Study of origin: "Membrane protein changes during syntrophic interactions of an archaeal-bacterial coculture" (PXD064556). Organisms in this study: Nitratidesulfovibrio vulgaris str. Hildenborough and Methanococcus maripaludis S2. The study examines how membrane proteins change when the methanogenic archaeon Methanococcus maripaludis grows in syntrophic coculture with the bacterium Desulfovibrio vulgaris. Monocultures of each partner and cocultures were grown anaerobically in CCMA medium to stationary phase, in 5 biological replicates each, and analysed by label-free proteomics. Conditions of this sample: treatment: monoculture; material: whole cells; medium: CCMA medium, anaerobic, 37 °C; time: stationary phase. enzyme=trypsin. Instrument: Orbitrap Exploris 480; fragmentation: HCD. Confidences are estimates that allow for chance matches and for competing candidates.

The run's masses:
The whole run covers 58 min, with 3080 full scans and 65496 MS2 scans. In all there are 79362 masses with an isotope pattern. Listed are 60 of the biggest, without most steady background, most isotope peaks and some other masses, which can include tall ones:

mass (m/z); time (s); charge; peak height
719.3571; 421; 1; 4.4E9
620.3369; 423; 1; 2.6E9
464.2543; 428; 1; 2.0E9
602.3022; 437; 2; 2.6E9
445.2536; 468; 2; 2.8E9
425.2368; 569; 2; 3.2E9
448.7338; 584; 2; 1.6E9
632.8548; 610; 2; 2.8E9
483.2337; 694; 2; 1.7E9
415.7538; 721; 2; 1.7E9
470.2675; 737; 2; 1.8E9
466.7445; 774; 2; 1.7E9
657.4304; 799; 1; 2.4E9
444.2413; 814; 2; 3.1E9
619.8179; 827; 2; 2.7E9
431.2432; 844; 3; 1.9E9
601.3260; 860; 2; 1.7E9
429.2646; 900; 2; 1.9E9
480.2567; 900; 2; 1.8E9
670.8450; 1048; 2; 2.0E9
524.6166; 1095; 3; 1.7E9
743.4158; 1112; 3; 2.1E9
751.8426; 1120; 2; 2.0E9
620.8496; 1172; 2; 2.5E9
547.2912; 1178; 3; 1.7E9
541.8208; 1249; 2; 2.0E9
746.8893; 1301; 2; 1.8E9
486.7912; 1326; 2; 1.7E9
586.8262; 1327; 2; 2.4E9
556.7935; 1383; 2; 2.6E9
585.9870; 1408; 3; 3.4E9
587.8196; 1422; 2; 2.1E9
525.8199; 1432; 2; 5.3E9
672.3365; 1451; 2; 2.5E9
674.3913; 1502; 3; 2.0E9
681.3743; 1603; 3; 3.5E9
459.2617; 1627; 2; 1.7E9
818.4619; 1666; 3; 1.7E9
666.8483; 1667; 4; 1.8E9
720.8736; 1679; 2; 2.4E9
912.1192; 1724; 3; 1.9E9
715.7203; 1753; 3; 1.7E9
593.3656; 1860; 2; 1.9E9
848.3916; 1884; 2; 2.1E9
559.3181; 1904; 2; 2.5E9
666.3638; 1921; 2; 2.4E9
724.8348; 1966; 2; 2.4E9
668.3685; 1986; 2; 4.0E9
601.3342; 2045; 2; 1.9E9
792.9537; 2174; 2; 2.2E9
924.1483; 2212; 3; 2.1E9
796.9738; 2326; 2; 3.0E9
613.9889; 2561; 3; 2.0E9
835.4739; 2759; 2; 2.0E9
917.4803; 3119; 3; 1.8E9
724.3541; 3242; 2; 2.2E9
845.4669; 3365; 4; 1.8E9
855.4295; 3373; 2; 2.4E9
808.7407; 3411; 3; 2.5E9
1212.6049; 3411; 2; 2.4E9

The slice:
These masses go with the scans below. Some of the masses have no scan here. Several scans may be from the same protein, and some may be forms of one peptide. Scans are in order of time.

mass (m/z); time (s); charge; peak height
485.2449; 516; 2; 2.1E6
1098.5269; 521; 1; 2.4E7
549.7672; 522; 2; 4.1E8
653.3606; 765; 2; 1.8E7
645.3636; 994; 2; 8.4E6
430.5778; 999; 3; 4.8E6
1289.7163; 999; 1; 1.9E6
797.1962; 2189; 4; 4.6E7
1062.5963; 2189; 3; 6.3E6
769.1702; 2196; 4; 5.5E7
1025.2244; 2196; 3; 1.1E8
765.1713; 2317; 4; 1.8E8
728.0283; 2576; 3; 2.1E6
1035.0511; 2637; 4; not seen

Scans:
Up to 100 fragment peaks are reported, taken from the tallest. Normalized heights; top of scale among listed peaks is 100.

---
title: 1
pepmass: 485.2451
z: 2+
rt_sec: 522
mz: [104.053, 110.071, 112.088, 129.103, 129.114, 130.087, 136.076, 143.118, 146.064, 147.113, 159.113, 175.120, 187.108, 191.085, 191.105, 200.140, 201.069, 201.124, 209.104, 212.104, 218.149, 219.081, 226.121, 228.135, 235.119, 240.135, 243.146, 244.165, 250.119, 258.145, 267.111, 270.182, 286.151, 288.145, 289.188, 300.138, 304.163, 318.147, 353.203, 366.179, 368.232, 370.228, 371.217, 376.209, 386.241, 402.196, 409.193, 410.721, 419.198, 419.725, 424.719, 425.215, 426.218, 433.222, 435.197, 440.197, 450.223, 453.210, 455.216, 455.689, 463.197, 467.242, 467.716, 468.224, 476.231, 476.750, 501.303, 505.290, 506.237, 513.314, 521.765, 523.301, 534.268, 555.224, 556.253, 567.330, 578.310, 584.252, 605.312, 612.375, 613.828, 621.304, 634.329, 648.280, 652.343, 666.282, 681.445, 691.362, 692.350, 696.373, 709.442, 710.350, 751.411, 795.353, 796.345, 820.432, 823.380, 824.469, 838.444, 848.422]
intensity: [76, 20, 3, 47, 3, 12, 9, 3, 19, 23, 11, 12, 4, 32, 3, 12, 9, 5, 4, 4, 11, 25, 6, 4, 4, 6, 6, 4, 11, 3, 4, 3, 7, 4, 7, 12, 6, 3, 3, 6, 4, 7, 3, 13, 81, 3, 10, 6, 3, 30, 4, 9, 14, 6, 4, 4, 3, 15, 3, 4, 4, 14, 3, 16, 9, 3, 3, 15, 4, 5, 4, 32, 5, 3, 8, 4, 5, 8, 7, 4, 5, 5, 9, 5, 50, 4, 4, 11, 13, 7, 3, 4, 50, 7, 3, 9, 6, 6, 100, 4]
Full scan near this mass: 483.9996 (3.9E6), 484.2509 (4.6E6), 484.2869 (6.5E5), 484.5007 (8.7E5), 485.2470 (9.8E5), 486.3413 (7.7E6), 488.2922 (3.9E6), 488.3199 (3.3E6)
Ion assignments:
mz,ion
147.113,y(1)
218.149,y(2)
289.188,y(3)
386.241,y(4)
523.301,y(5)
652.343,y(6)
751.411,y(7)
376.209,y(7) 2+
838.444,y(8)
419.725,y(8) 2+
219.081,b(2)
318.147,b(3)
584.252,b(5)
823.380,b(8)
129.103,y(1)-H2O
130.087,y(1)-NH3
200.140,y(2)-H2O
201.124,y(2)-NH3
368.232,y(4)-H2O
634.329,y(6)-H2O
820.432,y(8)-H2O
410.721,y(8)-H2O 2+
201.069,b(2)-H2O
300.138,b(3)-H2O
191.085,a(2)
556.253,a(5)
159.113,int. SV-CO
187.108,int. SV
235.119,int. HP
240.135,int. PAA
267.111,int. EH
366.179,int. VEH
435.197,int. EHPA
453.210,int. SVEH
104.053,imm M
110.071,imm H
Proposed peptide: MSVEHPAAK (99%)
From: Thermosome subunit (groL, A0A2L1CBG1)

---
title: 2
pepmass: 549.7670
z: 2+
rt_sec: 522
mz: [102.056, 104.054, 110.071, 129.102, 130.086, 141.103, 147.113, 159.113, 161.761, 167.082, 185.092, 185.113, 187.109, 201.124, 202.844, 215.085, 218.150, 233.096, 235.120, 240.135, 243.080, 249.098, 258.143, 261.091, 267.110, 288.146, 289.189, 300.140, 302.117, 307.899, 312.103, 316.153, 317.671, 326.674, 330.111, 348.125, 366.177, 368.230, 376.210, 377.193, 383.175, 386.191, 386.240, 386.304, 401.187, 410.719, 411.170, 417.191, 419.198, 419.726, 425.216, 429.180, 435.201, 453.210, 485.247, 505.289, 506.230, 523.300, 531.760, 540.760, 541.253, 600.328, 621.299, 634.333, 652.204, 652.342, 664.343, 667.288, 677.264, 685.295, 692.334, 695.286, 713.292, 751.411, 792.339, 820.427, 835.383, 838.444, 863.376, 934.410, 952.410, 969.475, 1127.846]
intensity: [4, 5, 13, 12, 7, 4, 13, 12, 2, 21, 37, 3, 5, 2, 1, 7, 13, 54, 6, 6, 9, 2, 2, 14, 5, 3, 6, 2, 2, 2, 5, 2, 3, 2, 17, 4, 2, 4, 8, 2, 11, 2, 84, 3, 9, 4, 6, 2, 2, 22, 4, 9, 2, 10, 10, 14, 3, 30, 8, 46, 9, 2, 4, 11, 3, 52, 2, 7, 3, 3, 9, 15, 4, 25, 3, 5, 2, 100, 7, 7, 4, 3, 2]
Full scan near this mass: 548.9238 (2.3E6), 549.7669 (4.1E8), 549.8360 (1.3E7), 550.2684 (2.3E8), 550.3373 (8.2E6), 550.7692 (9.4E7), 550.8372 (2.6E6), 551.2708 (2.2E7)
Relative to scan 1, this peptide measures about 129.04 Da heavier. Recurring here: that scan's y(3), y(4), y(5), y(6), y(7), y(7) 2+, y(8) and y(8) 2+. Shifted by that mass: that scan's b(2) to 348.125 (b(3) here), b(5) to 713.292 (b(6) here), b(8) to 952.410 (b(9) here).
Ion assignments:
mz,ion
147.113,y(1)
218.150,y(2)
289.189,y(3)
386.240,y(4)
523.300,y(5)
652.342,y(6)
326.674,y(6) 2+
751.411,y(7)
376.210,y(7) 2+
838.444,y(8)
419.726,y(8) 2+
969.475,y(9)
485.247,y(9) 2+
261.091,b(2)
348.125,b(3)
713.292,b(6)
952.410,b(9)
129.102,y(1)-H2O
130.086,y(1)-NH3
201.124,y(2)-NH3
368.230,y(4)-H2O
634.333,y(6)-H2O
317.671,y(6)-H2O 2+
820.427,y(8)-H2O
410.719,y(8)-H2O 2+
243.080,b(2)-H2O
330.111,b(3)-H2O
429.180,b(4)-H2O
695.286,b(6)-H2O
792.339,b(7)-H2O
863.376,b(8)-H2O
934.410,b(9)-H2O
102.056,a(1)
233.096,a(2)
685.295,a(6)
540.760,p-H2O 2+
541.253,p-NH3 2+
159.113,int. SV-CO
187.109,int. SV
235.120,int. HP
240.135,int. PAA
249.098,int. EH-H2O
267.110,int. EH
316.153,int. SVE
366.177,int. VEH
377.193,int. HPAA
435.201,int. EHPA
453.210,int. SVEH
104.054,imm M
110.071,imm H
Proposed peptide: EMSVEHPAAK (99%)
From: Thermosome subunit (groL, A0A2L1CBG1)

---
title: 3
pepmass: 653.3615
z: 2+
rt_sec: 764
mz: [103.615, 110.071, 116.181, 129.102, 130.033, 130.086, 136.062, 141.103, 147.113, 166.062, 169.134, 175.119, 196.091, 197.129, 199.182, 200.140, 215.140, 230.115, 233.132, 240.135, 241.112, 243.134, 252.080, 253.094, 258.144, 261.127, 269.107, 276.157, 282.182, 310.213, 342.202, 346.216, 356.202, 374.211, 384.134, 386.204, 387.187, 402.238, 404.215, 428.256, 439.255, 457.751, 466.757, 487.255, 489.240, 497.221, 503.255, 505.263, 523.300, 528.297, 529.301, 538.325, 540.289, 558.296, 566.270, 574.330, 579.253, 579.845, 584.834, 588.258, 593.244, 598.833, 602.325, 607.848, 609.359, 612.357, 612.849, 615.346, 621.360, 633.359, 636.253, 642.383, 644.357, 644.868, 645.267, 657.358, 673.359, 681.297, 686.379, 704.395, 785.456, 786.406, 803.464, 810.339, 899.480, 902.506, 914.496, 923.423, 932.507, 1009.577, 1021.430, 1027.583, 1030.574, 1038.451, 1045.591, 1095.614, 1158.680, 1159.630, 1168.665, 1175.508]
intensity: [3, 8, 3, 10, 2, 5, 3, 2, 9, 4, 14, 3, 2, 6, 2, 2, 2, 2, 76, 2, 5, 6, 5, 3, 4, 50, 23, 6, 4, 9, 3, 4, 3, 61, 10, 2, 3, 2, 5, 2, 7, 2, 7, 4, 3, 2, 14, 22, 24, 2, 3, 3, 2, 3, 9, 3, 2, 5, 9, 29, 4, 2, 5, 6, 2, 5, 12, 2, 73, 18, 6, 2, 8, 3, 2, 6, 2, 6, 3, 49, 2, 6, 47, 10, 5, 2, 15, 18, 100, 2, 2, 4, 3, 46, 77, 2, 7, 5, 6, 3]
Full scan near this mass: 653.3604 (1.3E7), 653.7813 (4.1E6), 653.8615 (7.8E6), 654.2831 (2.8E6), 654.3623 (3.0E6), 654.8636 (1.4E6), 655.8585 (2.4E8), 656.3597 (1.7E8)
Ion assignments:
mz,ion
147.113,y(1)
276.157,y(2)
404.215,y(3)
505.263,y(4)
633.359,y(5)
704.395,y(6)
803.464,y(7)
402.238,y(7) 2+
932.507,y(8)
466.757,y(8) 2+
1045.591,y(9)
523.300,y(9) 2+
1158.680,y(10)
579.845,y(10) 2+
261.127,b(2)
374.211,b(3)
503.255,b(4)
602.325,b(5)
673.359,b(6)
902.506,b(8)
129.102,y(1)-H2O
130.086,y(1)-NH3
258.144,y(2)-H2O
386.204,y(3)-H2O
387.187,y(3)-NH3
487.255,y(4)-H2O
615.346,y(5)-H2O
686.379,y(6)-H2O
785.456,y(7)-H2O
914.496,y(8)-H2O
457.751,y(8)-H2O 2+
1027.583,y(9)-H2O
197.129,b(2)-CH4SO
310.213,b(3)-CH4SO
356.202,b(3)-H2O
439.255,b(4)-CH4SO
538.325,b(5)-CH4SO
609.359,b(6)-CH4SO
1095.614,b(10)-CH4SO
233.132,a(2)
346.216,a(3)
574.330,a(5)
621.360,p-CH4SO 2+
644.357,p-H2O 2+
200.140,int. AK
215.140,int. IE-CO
230.115,int. TQ
243.134,int. IE
342.202,int. IEV
Proposed peptide: M(+15.99)LIEVAKTQEK (99%)
From: Thermosome subunit (groL, A0A2L1CBG1)
Another precursor seems to contribute: MHDLEDNGYGR, charge 2, m/z 653.78; its peaks: y(1) 175.119, b(2) 269.107, b(3) 384.134, b(4) 497.221, y(5) 566.270, y(6) 681.297, y(7) 810.339, y(8) 923.423, y(9) 1038.451, y(10) 1175.508

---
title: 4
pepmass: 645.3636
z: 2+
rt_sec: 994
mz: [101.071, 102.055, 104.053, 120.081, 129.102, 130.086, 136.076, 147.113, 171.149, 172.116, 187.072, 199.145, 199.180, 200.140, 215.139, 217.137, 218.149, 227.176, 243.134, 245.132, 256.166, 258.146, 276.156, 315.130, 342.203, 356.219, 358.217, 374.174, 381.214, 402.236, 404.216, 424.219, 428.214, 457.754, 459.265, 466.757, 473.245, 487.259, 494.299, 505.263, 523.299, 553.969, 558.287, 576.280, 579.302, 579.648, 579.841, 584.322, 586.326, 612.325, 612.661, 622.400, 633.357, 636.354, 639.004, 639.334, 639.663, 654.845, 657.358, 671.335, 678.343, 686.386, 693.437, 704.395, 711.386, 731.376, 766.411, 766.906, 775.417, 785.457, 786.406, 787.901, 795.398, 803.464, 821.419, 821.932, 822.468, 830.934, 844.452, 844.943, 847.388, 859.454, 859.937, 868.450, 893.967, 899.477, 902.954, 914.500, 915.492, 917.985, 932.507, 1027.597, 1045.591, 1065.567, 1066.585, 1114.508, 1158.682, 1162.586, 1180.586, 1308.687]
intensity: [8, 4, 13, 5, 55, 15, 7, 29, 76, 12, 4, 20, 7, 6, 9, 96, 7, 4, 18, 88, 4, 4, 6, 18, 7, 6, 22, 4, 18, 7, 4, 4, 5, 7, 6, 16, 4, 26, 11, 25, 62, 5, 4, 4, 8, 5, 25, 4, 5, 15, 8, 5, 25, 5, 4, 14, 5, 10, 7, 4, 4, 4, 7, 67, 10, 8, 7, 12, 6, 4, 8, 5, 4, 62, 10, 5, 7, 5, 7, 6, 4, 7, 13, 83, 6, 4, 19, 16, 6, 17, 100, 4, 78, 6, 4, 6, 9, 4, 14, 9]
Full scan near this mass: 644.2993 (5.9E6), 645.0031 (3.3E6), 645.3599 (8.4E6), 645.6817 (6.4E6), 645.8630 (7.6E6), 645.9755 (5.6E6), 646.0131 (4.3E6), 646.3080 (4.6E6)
Compared with scan 3, the neutral mass is about 16.00 Da lighter. Recurring here: that scan's y(7), y(7) 2+, y(8), y(8) 2+, y(9), y(9) 2+, y(10) and y(10) 2+. Moved by the same mass: that scan's b(2) to 245.132, b(3) to 358.217, b(4) to 487.259, b(5) to 586.326.
Ion assignments:
mz,ion
147.113,y(1)
276.156,y(2)
404.216,y(3)
505.263,y(4)
633.357,y(5)
704.395,y(6)
803.464,y(7)
402.236,y(7) 2+
932.507,y(8)
466.757,y(8) 2+
1045.591,y(9)
523.299,y(9) 2+
1158.682,y(10)
579.841,y(10) 2+
245.132,b(2)
358.217,b(3)
487.259,b(4)
586.326,b(5)
785.457,b(7)
129.102,y(1)-H2O
130.086,y(1)-NH3
258.146,y(2)-H2O
686.386,y(6)-H2O
914.500,y(8)-H2O
457.754,y(8)-H2O 2+
217.137,a(2)
459.265,a(4)
636.354,p-H2O 2+
199.180,int. LI-CO
200.140,int. AK
215.139,int. IE-CO
227.176,int. LI
243.134,int. IE
342.203,int. IEV
356.219,int. LIE
101.071,imm Q
102.055,imm E
104.053,imm M
Proposed peptide: MLIEVAKTQEK (99%)
From: Thermosome subunit (groL, A0A2L1CBG1)
Another precursor seems to contribute: VVGEQLKDNEEAKIYAK, charge 3, m/z 645.35; its peaks: b(2) 199.145, y(2) 218.149, b(3) 256.166, y(3) 381.214, y(4) 494.299, y(7) 822.468, y(9) 1065.567, y(10) 1180.586, y(11) 1308.687

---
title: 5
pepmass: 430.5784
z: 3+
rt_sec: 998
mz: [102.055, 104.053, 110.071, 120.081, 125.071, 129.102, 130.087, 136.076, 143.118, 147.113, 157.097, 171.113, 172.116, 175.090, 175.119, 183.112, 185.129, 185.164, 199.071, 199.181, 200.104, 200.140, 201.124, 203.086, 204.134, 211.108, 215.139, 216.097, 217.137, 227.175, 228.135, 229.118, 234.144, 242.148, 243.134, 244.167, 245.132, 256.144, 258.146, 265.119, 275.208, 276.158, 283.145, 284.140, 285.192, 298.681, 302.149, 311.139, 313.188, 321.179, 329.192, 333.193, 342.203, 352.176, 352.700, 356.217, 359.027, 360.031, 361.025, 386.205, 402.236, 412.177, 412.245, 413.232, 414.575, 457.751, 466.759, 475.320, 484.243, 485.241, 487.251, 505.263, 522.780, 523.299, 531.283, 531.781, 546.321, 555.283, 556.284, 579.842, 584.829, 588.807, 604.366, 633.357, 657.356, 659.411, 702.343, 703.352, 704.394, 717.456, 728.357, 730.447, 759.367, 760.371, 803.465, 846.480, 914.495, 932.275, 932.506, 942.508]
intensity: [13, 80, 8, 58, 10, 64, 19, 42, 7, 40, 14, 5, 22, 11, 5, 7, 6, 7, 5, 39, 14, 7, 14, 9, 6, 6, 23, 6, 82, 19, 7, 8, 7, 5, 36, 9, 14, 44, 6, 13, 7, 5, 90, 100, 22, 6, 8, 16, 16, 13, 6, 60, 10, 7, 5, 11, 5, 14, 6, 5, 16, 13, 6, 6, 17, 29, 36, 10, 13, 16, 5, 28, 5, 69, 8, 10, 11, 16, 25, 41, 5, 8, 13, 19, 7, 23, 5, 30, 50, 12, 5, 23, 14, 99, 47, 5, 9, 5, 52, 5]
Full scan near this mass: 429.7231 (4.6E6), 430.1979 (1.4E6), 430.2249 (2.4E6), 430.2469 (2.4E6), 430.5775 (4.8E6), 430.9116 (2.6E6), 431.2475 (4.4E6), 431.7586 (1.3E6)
The same neutral mass as scan 4, at another charge and at about the same time. Shared peaks include scan 4's y(5), y(6), y(7), y(7) 2+, y(8), y(8) 2+, y(9) 2+ and y(10) 2+.
Ion assignments:
mz,ion
147.113,y(1)
276.158,y(2)
505.263,y(4)
633.357,y(5)
704.394,y(6)
352.700,y(6) 2+
803.465,y(7)
402.236,y(7) 2+
932.506,y(8)
466.759,y(8) 2+
523.299,y(9) 2+
579.842,y(10) 2+
245.132,b(2)
129.102,y(1)-H2O
130.087,y(1)-NH3
258.146,y(2)-H2O
386.205,y(3)-H2O
487.251,y(4)-H2O
914.495,y(8)-H2O
457.751,y(8)-H2O 2+
217.137,a(2)
342.203,int. IEV
356.217,int. LIE
102.055,imm E
104.053,imm M
Proposed peptide: MLIEVAKTQEK (99%)
From: Thermosome subunit (groL, A0A2L1CBG1)
Another precursor seems to contribute: VGFAYSSK, charge 2, m/z 429.72; its peaks: b(2) 157.097, y(2) 234.144, y(3) 321.179, y(4) 484.243, y(6) 702.343, y(7) 759.367

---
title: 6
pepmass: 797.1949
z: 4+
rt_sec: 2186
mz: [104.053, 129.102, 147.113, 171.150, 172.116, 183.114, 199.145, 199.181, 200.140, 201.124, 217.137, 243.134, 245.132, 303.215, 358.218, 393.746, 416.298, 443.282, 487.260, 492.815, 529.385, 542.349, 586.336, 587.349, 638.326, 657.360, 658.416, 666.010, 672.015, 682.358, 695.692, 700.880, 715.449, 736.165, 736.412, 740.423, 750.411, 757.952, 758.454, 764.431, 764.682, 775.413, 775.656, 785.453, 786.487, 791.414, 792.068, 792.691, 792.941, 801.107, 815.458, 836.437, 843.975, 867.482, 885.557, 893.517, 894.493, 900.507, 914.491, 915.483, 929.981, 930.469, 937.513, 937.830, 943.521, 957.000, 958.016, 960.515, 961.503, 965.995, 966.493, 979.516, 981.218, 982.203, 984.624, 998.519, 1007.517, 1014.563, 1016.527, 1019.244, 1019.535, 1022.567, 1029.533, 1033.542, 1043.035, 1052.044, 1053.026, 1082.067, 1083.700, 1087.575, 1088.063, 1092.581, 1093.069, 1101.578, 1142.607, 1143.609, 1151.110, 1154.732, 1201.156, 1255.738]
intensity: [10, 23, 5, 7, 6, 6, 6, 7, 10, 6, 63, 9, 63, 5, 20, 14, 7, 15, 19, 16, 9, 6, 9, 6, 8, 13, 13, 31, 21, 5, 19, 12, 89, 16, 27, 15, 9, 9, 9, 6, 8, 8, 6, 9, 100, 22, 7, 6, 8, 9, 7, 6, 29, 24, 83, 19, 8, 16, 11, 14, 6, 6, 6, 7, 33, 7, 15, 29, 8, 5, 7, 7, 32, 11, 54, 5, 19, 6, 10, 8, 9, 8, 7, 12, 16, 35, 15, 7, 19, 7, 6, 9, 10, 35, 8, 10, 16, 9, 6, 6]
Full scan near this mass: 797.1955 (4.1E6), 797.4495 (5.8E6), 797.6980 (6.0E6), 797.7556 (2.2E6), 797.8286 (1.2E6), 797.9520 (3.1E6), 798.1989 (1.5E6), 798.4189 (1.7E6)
Against scan 4, this peptide measures about 1896.04 Da heavier. The peaks in common include scan 4's b(2), b(3), b(4), b(5), b(7) and y(1).
Ion assignments:
mz,ion
147.113,y(1)
303.215,y(2)
416.298,y(3)
529.385,y(4)
715.449,y(6)
786.487,y(7)
393.746,y(7) 2+
885.557,y(8)
443.282,y(8) 2+
984.624,y(9)
492.815,y(9) 2+
1083.700,y(10)
542.349,y(10) 2+
1154.732,y(11)
757.952,y(15) 2+
815.458,y(16) 2+
843.975,y(17) 2+
893.517,y(18) 2+
1201.156,y(23) 2+
801.107,y(23) 3+
867.482,y(25) 3+
900.507,y(26) 3+
943.521,y(27) 3+
981.218,y(28) 3+
736.165,y(28) 4+
764.431,y(29) 4+
245.132,b(2)
358.218,b(3)
487.260,b(4)
586.336,b(5)
657.360,b(6)
785.453,b(7)
1014.563,b(9)
1143.609,b(10)
700.880,b(12) 2+
750.411,b(13) 2+
836.437,b(15) 2+
915.483,b(17) 2+
965.995,b(18) 2+
1016.527,b(19) 2+
1052.044,b(20) 2+
1101.578,b(21) 2+
1151.110,b(22) 2+
129.102,y(1)-H2O
200.140,y(3)-NH3 2+
957.000,b(18)-H2O 2+
1007.517,b(19)-H2O 2+
1043.035,b(20)-H2O 2+
1092.581,b(21)-H2O 2+
1093.069,b(21)-NH3 2+
1142.607,b(22)-NH3 2+
217.137,a(2)
792.691,p-H2O 4+
792.941,p-NH3 4+
171.150,int. VV-CO
199.145,int. VV
243.134,int. IE
104.053,imm M
736.412,y(28) 4+ isotope
758.454,y(15) 2+ isotope
764.682,y(29) 4+ isotope
966.493,b(18) 2+ isotope
Proposed peptide: MLIEVAKTQEKEVGDGTTTAVVVAGELLRK (99%)
From: Thermosome subunit (groL, A0A2L1CBG1)

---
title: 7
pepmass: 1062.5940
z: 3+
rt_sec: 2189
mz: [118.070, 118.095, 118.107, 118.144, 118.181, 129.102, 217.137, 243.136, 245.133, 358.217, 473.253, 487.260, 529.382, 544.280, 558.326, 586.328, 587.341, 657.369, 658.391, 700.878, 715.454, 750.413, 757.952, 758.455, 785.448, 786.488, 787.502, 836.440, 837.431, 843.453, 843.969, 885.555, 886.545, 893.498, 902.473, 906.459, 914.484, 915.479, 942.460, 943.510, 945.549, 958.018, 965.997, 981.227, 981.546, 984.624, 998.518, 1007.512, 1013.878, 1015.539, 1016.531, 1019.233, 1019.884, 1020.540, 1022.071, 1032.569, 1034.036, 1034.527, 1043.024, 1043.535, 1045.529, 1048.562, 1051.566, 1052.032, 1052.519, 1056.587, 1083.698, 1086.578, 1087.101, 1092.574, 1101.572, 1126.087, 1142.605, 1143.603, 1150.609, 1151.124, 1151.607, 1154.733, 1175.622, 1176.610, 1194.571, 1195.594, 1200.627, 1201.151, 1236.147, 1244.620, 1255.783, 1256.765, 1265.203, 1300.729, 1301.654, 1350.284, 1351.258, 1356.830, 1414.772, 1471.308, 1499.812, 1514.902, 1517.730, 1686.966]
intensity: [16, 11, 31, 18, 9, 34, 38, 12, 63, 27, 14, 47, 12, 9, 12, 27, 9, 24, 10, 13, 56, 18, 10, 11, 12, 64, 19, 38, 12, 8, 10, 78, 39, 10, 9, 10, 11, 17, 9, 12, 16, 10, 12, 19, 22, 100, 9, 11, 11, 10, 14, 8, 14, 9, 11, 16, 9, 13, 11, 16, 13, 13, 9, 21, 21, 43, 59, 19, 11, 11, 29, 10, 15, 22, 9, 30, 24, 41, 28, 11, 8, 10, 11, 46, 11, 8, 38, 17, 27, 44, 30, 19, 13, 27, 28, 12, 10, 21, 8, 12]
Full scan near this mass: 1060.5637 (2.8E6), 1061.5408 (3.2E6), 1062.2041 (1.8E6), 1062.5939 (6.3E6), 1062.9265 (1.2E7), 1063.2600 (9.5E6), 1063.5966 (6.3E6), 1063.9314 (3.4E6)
The same neutral mass as scan 6, in a different charge state and at about the same time. Shared peaks include that scan's y(8), y(9), y(10), y(11), y(15) 2+, y(17) 2+, y(18) 2+ and y(23) 2+.
Ion assignments:
mz,ion
529.382,y(4)
715.454,y(6)
786.488,y(7)
885.555,y(8)
984.624,y(9)
1083.698,y(10)
1154.733,y(11)
1255.783,y(12)
1356.830,y(13)
1514.902,y(15)
757.952,y(15) 2+
1686.966,y(17)
843.969,y(17) 2+
893.498,y(18) 2+
958.018,y(19) 2+
1022.071,y(20) 2+
1086.578,y(21) 2+
1150.609,y(22) 2+
1201.151,y(23) 2+
1265.203,y(24) 2+
1300.729,y(25) 2+
1414.772,y(27) 2+
1471.308,y(28) 2+
245.133,b(2)
358.217,b(3)
487.260,b(4)
586.328,b(5)
657.369,b(6)
785.448,b(7)
1143.603,b(10)
700.878,b(12) 2+
1499.812,b(13)
750.413,b(13) 2+
836.440,b(15) 2+
915.479,b(17) 2+
965.997,b(18) 2+
1016.531,b(19) 2+
1052.032,b(20) 2+
1101.572,b(21) 2+
1151.124,b(22) 2+
1200.627,b(23) 2+
1236.147,b(24) 2+
129.102,y(1)-H2O
906.459,b(17)-H2O 2+
1007.512,b(19)-H2O 2+
1043.024,b(20)-H2O 2+
1043.535,b(20)-NH3 2+
1092.574,b(21)-H2O 2+
1142.605,b(22)-NH3 2+
217.137,a(2)
1056.587,p-H2O 3+
243.136,int. IE
758.455,y(15) 2+ isotope
Proposed peptide: MLIEVAKTQEKEVGDGTTTAVVVAGELLRK (99%)
From: Thermosome subunit (groL, A0A2L1CBG1)

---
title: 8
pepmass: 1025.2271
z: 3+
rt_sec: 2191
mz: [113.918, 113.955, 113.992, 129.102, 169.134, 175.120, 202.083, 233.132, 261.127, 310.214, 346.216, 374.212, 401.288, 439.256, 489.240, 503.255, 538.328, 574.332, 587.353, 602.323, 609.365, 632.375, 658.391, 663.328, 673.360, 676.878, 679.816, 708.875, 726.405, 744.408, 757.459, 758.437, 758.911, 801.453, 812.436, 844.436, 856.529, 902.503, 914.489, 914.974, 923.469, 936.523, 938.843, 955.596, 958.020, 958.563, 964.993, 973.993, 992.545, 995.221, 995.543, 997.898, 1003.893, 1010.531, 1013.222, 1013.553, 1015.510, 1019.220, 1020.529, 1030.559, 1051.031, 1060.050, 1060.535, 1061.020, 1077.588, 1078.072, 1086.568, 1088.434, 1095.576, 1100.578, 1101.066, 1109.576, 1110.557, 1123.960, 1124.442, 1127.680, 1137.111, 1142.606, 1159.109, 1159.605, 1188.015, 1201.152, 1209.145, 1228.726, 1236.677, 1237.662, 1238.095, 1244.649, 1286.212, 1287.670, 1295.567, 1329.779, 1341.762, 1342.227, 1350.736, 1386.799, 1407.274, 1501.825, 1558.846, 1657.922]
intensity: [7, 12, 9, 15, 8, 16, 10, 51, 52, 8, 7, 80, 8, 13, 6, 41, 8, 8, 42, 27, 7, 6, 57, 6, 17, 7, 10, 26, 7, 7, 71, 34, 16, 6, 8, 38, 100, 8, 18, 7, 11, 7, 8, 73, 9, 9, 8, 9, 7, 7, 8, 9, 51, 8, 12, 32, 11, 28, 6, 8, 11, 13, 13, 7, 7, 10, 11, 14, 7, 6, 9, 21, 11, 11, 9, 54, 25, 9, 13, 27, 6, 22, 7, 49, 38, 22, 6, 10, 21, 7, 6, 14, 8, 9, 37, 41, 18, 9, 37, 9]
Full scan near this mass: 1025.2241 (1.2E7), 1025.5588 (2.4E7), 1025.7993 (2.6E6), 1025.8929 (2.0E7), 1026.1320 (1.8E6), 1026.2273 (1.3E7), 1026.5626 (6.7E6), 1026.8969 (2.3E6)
Against scan 3, this peptide measures about 1767.95 Da heavier. Recurring here: that scan's b(2), b(3), b(4), b(5), b(6) and b(8). Moved by the same mass, divided by the ion's charge: that scan's y(7) 2+ to 1286.212 (y(25) 2+ here), y(8) 2+ to 1350.736 (y(26) 2+ here), y(9) 2+ to 1407.274 (y(27) 2+ here).
Ion assignments:
mz,ion
175.120,y(1)
401.288,y(3)
587.353,y(5)
658.391,y(6)
757.459,y(7)
856.529,y(8)
955.596,y(9)
1127.680,y(11)
1228.726,y(12)
1329.779,y(13)
1386.799,y(14)
1501.825,y(15)
1558.846,y(16)
1657.922,y(17)
1137.111,y(22) 2+
1201.152,y(23) 2+
1236.677,y(24) 2+
1286.212,y(25) 2+
1350.736,y(26) 2+
1407.274,y(27) 2+
261.127,b(2)
374.212,b(3)
503.255,b(4)
602.323,b(5)
673.360,b(6)
801.453,b(7)
902.503,b(8)
1030.559,b(9)
1159.605,b(10)
708.875,b(12) 2+
844.436,b(15) 2+
923.469,b(17) 2+
973.993,b(18) 2+
1109.576,b(21) 2+
1159.109,b(22) 2+
1078.072,y(21)-NH3 2+
310.214,b(3)-CH4SO
439.256,b(4)-CH4SO
538.328,b(5)-CH4SO
609.365,b(6)-CH4SO
964.993,b(18)-H2O 2+
1015.510,b(19)-H2O 2+
1051.031,b(20)-H2O 2+
1101.066,b(21)-NH3 2+
233.132,a(2)
346.216,a(3)
574.332,a(5)
1003.893,p-CH4SO 3+
1019.220,p-H2O 3+
Proposed peptide: M(+15.99)LIEVAKTQEKEVGDGTTTAVVVAGELLR (99%)
From: Thermosome subunit (groL, A0A2L1CBG1)

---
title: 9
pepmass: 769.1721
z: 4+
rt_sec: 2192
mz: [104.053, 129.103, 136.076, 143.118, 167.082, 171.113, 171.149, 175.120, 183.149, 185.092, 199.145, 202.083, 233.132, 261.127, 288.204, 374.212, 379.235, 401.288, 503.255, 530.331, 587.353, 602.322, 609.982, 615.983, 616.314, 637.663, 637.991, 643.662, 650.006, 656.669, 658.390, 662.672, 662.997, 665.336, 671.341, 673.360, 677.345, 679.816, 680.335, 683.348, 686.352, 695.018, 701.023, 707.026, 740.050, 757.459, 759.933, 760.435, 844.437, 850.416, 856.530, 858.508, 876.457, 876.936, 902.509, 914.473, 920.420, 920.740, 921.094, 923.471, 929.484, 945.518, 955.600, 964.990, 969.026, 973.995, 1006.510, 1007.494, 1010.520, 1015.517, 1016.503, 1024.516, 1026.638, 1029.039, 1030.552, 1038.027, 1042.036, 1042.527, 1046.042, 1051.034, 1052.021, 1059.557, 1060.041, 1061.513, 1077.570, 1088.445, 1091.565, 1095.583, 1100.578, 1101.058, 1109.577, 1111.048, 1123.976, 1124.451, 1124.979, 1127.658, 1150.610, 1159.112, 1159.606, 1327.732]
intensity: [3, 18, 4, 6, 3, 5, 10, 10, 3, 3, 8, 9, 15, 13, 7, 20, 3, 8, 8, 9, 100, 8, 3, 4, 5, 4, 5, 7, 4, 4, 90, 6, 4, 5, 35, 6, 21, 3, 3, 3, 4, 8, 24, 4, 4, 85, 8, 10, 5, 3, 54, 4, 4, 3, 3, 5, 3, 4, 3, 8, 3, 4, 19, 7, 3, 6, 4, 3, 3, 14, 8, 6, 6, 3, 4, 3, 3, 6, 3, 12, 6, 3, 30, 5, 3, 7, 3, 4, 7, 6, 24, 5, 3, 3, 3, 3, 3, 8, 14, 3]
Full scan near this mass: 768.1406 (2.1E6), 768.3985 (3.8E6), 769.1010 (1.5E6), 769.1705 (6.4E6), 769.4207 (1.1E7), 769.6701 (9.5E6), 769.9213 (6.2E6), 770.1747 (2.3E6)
The same neutral mass as scan 8, in a different charge state and at about the same time. Shared peaks include scan 8's b(22) 2+, y(1), y(3), y(5), y(6), y(7), y(8) and y(9).
Ion assignments:
mz,ion
175.120,y(1)
288.204,y(2)
401.288,y(3)
530.331,y(4)
587.353,y(5)
658.390,y(6)
757.459,y(7)
379.235,y(7) 2+
856.530,y(8)
955.600,y(9)
1026.638,y(10)
261.127,b(2)
374.212,b(3)
503.255,b(4)
602.322,b(5)
673.360,b(6)
902.509,b(8)
1030.552,b(9)
1159.606,b(10)
844.437,b(15) 2+
923.471,b(17) 2+
615.983,b(17) 3+
973.995,b(18) 2+
1024.516,b(19) 2+
683.348,b(19) 3+
1060.041,b(20) 2+
707.026,b(20) 3+
1109.577,b(21) 2+
740.050,b(21) 3+
1159.112,b(22) 2+
929.484,b(27) 3+
1077.570,y(21)-H2O 2+
914.473,b(17)-H2O 2+
964.990,b(18)-H2O 2+
1015.517,b(19)-H2O 2+
1051.034,b(20)-H2O 2+
1100.578,b(21)-H2O 2+
1101.058,b(21)-NH3 2+
233.132,a(2)
143.118,int. VA-CO
171.113,int. VA
171.149,int. VV-CO
199.145,int. VV
104.053,imm M
616.314,b(17) 3+ isotope
Proposed peptide: M(+15.99)LIEVAKTQEKEVGDGTTTAVVVAGELLR (99%)
From: Thermosome subunit (groL, A0A2L1CBG1)

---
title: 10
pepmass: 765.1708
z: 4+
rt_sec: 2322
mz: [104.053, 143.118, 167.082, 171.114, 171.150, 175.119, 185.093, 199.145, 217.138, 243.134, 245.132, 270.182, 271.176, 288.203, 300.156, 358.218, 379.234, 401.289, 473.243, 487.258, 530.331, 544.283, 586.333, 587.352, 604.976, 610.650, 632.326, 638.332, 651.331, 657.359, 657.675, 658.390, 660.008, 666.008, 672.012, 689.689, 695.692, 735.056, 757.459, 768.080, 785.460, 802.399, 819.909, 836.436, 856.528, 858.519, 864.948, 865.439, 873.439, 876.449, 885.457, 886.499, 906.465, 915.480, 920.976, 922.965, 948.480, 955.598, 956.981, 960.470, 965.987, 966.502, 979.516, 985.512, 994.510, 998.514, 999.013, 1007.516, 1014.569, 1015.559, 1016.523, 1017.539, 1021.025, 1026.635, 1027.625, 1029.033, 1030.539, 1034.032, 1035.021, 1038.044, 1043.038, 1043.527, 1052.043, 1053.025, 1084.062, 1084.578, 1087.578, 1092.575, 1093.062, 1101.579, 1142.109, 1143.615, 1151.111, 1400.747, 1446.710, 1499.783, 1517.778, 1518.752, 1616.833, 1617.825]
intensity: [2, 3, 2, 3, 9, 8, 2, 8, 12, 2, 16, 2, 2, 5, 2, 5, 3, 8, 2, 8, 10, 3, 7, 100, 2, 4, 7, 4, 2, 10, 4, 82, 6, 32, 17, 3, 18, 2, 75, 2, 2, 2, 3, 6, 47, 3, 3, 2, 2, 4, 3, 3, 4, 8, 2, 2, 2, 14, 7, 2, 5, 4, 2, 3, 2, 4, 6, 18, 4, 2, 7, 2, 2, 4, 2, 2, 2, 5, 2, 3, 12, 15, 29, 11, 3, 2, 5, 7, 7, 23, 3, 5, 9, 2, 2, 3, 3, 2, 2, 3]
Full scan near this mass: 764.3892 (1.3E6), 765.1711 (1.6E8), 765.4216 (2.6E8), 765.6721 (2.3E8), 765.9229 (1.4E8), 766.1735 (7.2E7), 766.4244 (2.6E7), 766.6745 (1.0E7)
Compared with scan 9, this peptide measures about 16.01 Da lighter. The peaks in common include scan 9's y(4), y(5), y(6), y(7), y(7) 2+, y(8), y(9) and y(10). Moved by the same mass: that scan's b(4) to 487.258, b(6) to 657.359, b(8) to 886.499, b(9) to 1014.569, b(10) to 1143.615.
Ion assignments:
mz,ion
175.119,y(1)
288.203,y(2)
401.289,y(3)
530.331,y(4)
587.352,y(5)
658.390,y(6)
757.459,y(7)
379.234,y(7) 2+
856.528,y(8)
955.598,y(9)
1026.635,y(10)
245.132,b(2)
358.218,b(3)
487.258,b(4)
586.333,b(5)
657.359,b(6)
785.460,b(7)
886.499,b(8)
1014.569,b(9)
1143.615,b(10)
1400.747,b(12)
836.436,b(15) 2+
864.948,b(16) 2+
915.480,b(17) 2+
610.650,b(17) 3+
965.987,b(18) 2+
1016.523,b(19) 2+
1052.043,b(20) 2+
1101.579,b(21) 2+
1151.111,b(22) 2+
271.176,y(2)-NH3
906.465,b(17)-H2O 2+
956.981,b(18)-H2O 2+
1007.516,b(19)-H2O 2+
1043.038,b(20)-H2O 2+
1043.527,b(20)-NH3 2+
1092.575,b(21)-H2O 2+
1093.062,b(21)-NH3 2+
1142.109,b(22)-H2O 2+
217.138,a(2)
858.519,a(8)
143.118,int. VA-CO
171.114,int. VA
171.150,int. VV-CO
199.145,int. VV
243.134,int. IE
270.182,int. AVV
300.156,int. EVA
104.053,imm M
Proposed peptide: MLIEVAKTQEKEVGDGTTTAVVVAGELLR (99%)
From: Thermosome subunit (groL, A0A2L1CBG1)

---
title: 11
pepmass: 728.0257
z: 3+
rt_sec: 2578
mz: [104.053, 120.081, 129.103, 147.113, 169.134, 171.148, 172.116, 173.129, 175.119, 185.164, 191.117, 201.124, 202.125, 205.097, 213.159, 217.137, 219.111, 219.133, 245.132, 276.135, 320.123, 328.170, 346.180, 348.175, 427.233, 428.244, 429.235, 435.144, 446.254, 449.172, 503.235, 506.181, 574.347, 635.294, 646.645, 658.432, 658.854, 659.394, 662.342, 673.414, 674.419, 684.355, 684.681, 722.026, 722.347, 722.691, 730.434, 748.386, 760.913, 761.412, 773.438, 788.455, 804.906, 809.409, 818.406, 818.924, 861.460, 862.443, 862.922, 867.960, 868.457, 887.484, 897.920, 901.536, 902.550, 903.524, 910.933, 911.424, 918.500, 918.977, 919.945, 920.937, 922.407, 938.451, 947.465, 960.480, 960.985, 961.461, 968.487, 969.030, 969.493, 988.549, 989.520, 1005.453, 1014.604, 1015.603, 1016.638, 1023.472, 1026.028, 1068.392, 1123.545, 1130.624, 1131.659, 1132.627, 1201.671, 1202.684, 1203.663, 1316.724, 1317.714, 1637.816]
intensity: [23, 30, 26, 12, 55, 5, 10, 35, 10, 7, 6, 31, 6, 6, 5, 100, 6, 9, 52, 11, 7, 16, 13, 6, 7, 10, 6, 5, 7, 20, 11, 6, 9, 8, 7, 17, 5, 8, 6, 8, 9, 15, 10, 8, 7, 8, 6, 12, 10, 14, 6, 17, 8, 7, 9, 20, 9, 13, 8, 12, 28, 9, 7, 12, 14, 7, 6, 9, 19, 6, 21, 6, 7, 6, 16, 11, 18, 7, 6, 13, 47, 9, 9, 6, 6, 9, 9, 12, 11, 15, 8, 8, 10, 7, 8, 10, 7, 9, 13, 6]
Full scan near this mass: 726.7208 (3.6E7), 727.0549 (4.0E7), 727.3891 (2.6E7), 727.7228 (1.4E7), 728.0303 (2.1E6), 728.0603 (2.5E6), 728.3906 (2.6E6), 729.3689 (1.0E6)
Ion assignments:
mz,ion
175.119,y(1)
658.432,y(6)
773.438,y(7)
887.484,y(8)
988.549,y(9)
748.386,y(14) 2+
804.906,y(15) 2+
862.443,y(16) 2+
919.945,y(17) 2+
969.493,y(18) 2+
1026.028,y(19) 2+
684.355,y(19) 3+
245.132,b(2)
910.933,y(17)-H2O 2+
911.424,y(17)-NH3 2+
960.480,y(18)-H2O 2+
217.137,a(2)
722.026,p-H2O 3+
722.347,p-NH3 3+
104.053,imm M
960.985,y(18)-H2O 2+ isotope
Proposed peptide: MLVDDLGDVVVTNDGVTILR + a calcium ion in place of two protons (+37.947 Da) (site open) (90%)
From: Thermosome subunit (groL, A0A2L1CBG1)

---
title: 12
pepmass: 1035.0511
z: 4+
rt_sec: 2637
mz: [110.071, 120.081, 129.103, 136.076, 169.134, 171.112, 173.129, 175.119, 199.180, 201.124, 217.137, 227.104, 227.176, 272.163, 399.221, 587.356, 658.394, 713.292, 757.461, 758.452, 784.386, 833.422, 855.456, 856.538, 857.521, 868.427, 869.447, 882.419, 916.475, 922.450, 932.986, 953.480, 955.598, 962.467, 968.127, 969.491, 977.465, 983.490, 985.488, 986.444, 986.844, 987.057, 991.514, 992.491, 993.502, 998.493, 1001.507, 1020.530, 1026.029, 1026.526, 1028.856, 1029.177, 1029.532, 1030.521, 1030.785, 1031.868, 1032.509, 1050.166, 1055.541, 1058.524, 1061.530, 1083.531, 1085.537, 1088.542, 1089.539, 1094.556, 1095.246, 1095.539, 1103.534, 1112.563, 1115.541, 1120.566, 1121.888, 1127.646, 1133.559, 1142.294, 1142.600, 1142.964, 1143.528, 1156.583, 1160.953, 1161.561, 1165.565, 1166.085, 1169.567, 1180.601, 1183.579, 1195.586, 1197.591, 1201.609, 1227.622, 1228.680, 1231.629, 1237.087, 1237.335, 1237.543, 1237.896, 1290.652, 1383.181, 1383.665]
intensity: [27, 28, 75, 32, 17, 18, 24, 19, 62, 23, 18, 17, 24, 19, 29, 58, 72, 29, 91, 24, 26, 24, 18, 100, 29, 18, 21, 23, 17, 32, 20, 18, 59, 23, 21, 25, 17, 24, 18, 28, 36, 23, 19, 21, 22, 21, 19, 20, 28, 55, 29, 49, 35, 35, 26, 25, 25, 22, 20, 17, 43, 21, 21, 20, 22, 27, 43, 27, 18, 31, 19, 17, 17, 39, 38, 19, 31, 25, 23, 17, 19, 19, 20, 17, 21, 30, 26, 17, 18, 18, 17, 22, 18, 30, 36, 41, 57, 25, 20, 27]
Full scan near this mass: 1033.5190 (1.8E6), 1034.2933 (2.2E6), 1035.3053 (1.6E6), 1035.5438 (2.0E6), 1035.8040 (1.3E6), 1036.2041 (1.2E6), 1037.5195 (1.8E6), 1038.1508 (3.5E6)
Compared with scan 10, the neutral mass is about 1079.52 Da heavier. The peaks in common include that scan's y(1), y(5), y(6), y(7), y(8) and y(9).
Ion assignments:
mz,ion
175.119,y(1)
587.356,y(5)
658.394,y(6)
757.461,y(7)
856.538,y(8)
955.598,y(9)
1142.294,y(33) 3+
713.292,b(6)
833.422,b(15) 2+
932.986,b(17) 2+
1061.530,b(30) 3+
1094.556,b(31) 3+
1103.534,b(20)-NH3 2+
1231.629,b(22)-H2O 2+
1030.785,p-NH3 4+
272.163,int. TAV
110.071,imm H
Proposed peptide: EMSVEHPAAKMLIEVAKTQEKEVGDGTTTAVVVAGELLR (60%)
From: Thermosome subunit (groL, A0A2L1CBG1), if the peptide is right

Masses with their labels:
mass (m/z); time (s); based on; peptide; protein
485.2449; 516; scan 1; MSVEHPAAK; groL
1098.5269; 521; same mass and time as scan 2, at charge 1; EMSVEHPAAK; groL
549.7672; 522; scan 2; EMSVEHPAAK; groL
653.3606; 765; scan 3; M(+15.99)LIEVAKTQEK; groL
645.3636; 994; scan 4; MLIEVAKTQEK; groL
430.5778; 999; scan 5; MLIEVAKTQEK; groL
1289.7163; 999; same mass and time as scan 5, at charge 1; MLIEVAKTQEK; groL
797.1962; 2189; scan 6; MLIEVAKTQEKEVGDGTTTAVVVAGELLRK; groL
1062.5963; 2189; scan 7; MLIEVAKTQEKEVGDGTTTAVVVAGELLRK; groL
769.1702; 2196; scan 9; M(+15.99)LIEVAKTQEKEVGDGTTTAVVVAGELLR; groL
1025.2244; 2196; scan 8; M(+15.99)LIEVAKTQEKEVGDGTTTAVVVAGELLR; groL
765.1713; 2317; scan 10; MLIEVAKTQEKEVGDGTTTAVVVAGELLR; groL
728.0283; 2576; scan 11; MLVDDLGDVVVTNDGVTILR plus a calcium ion in place of two protons (+37.947 Da), site not determined; groL
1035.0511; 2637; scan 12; EMSVEHPAAKMLIEVAKTQEKEVGDGTTTAVVVAGELLR (uncertain); groL, if the peptide is right

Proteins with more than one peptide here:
- Scans 1, 2, 3, 4, 5, 6, 7, 8, 9, 10 and 11: 6 peptides of Thermosome subunit (groL, A0A2L1CBG1). These scans cover residues 47-106 of its 543 residues. Scan 12 may belong here too.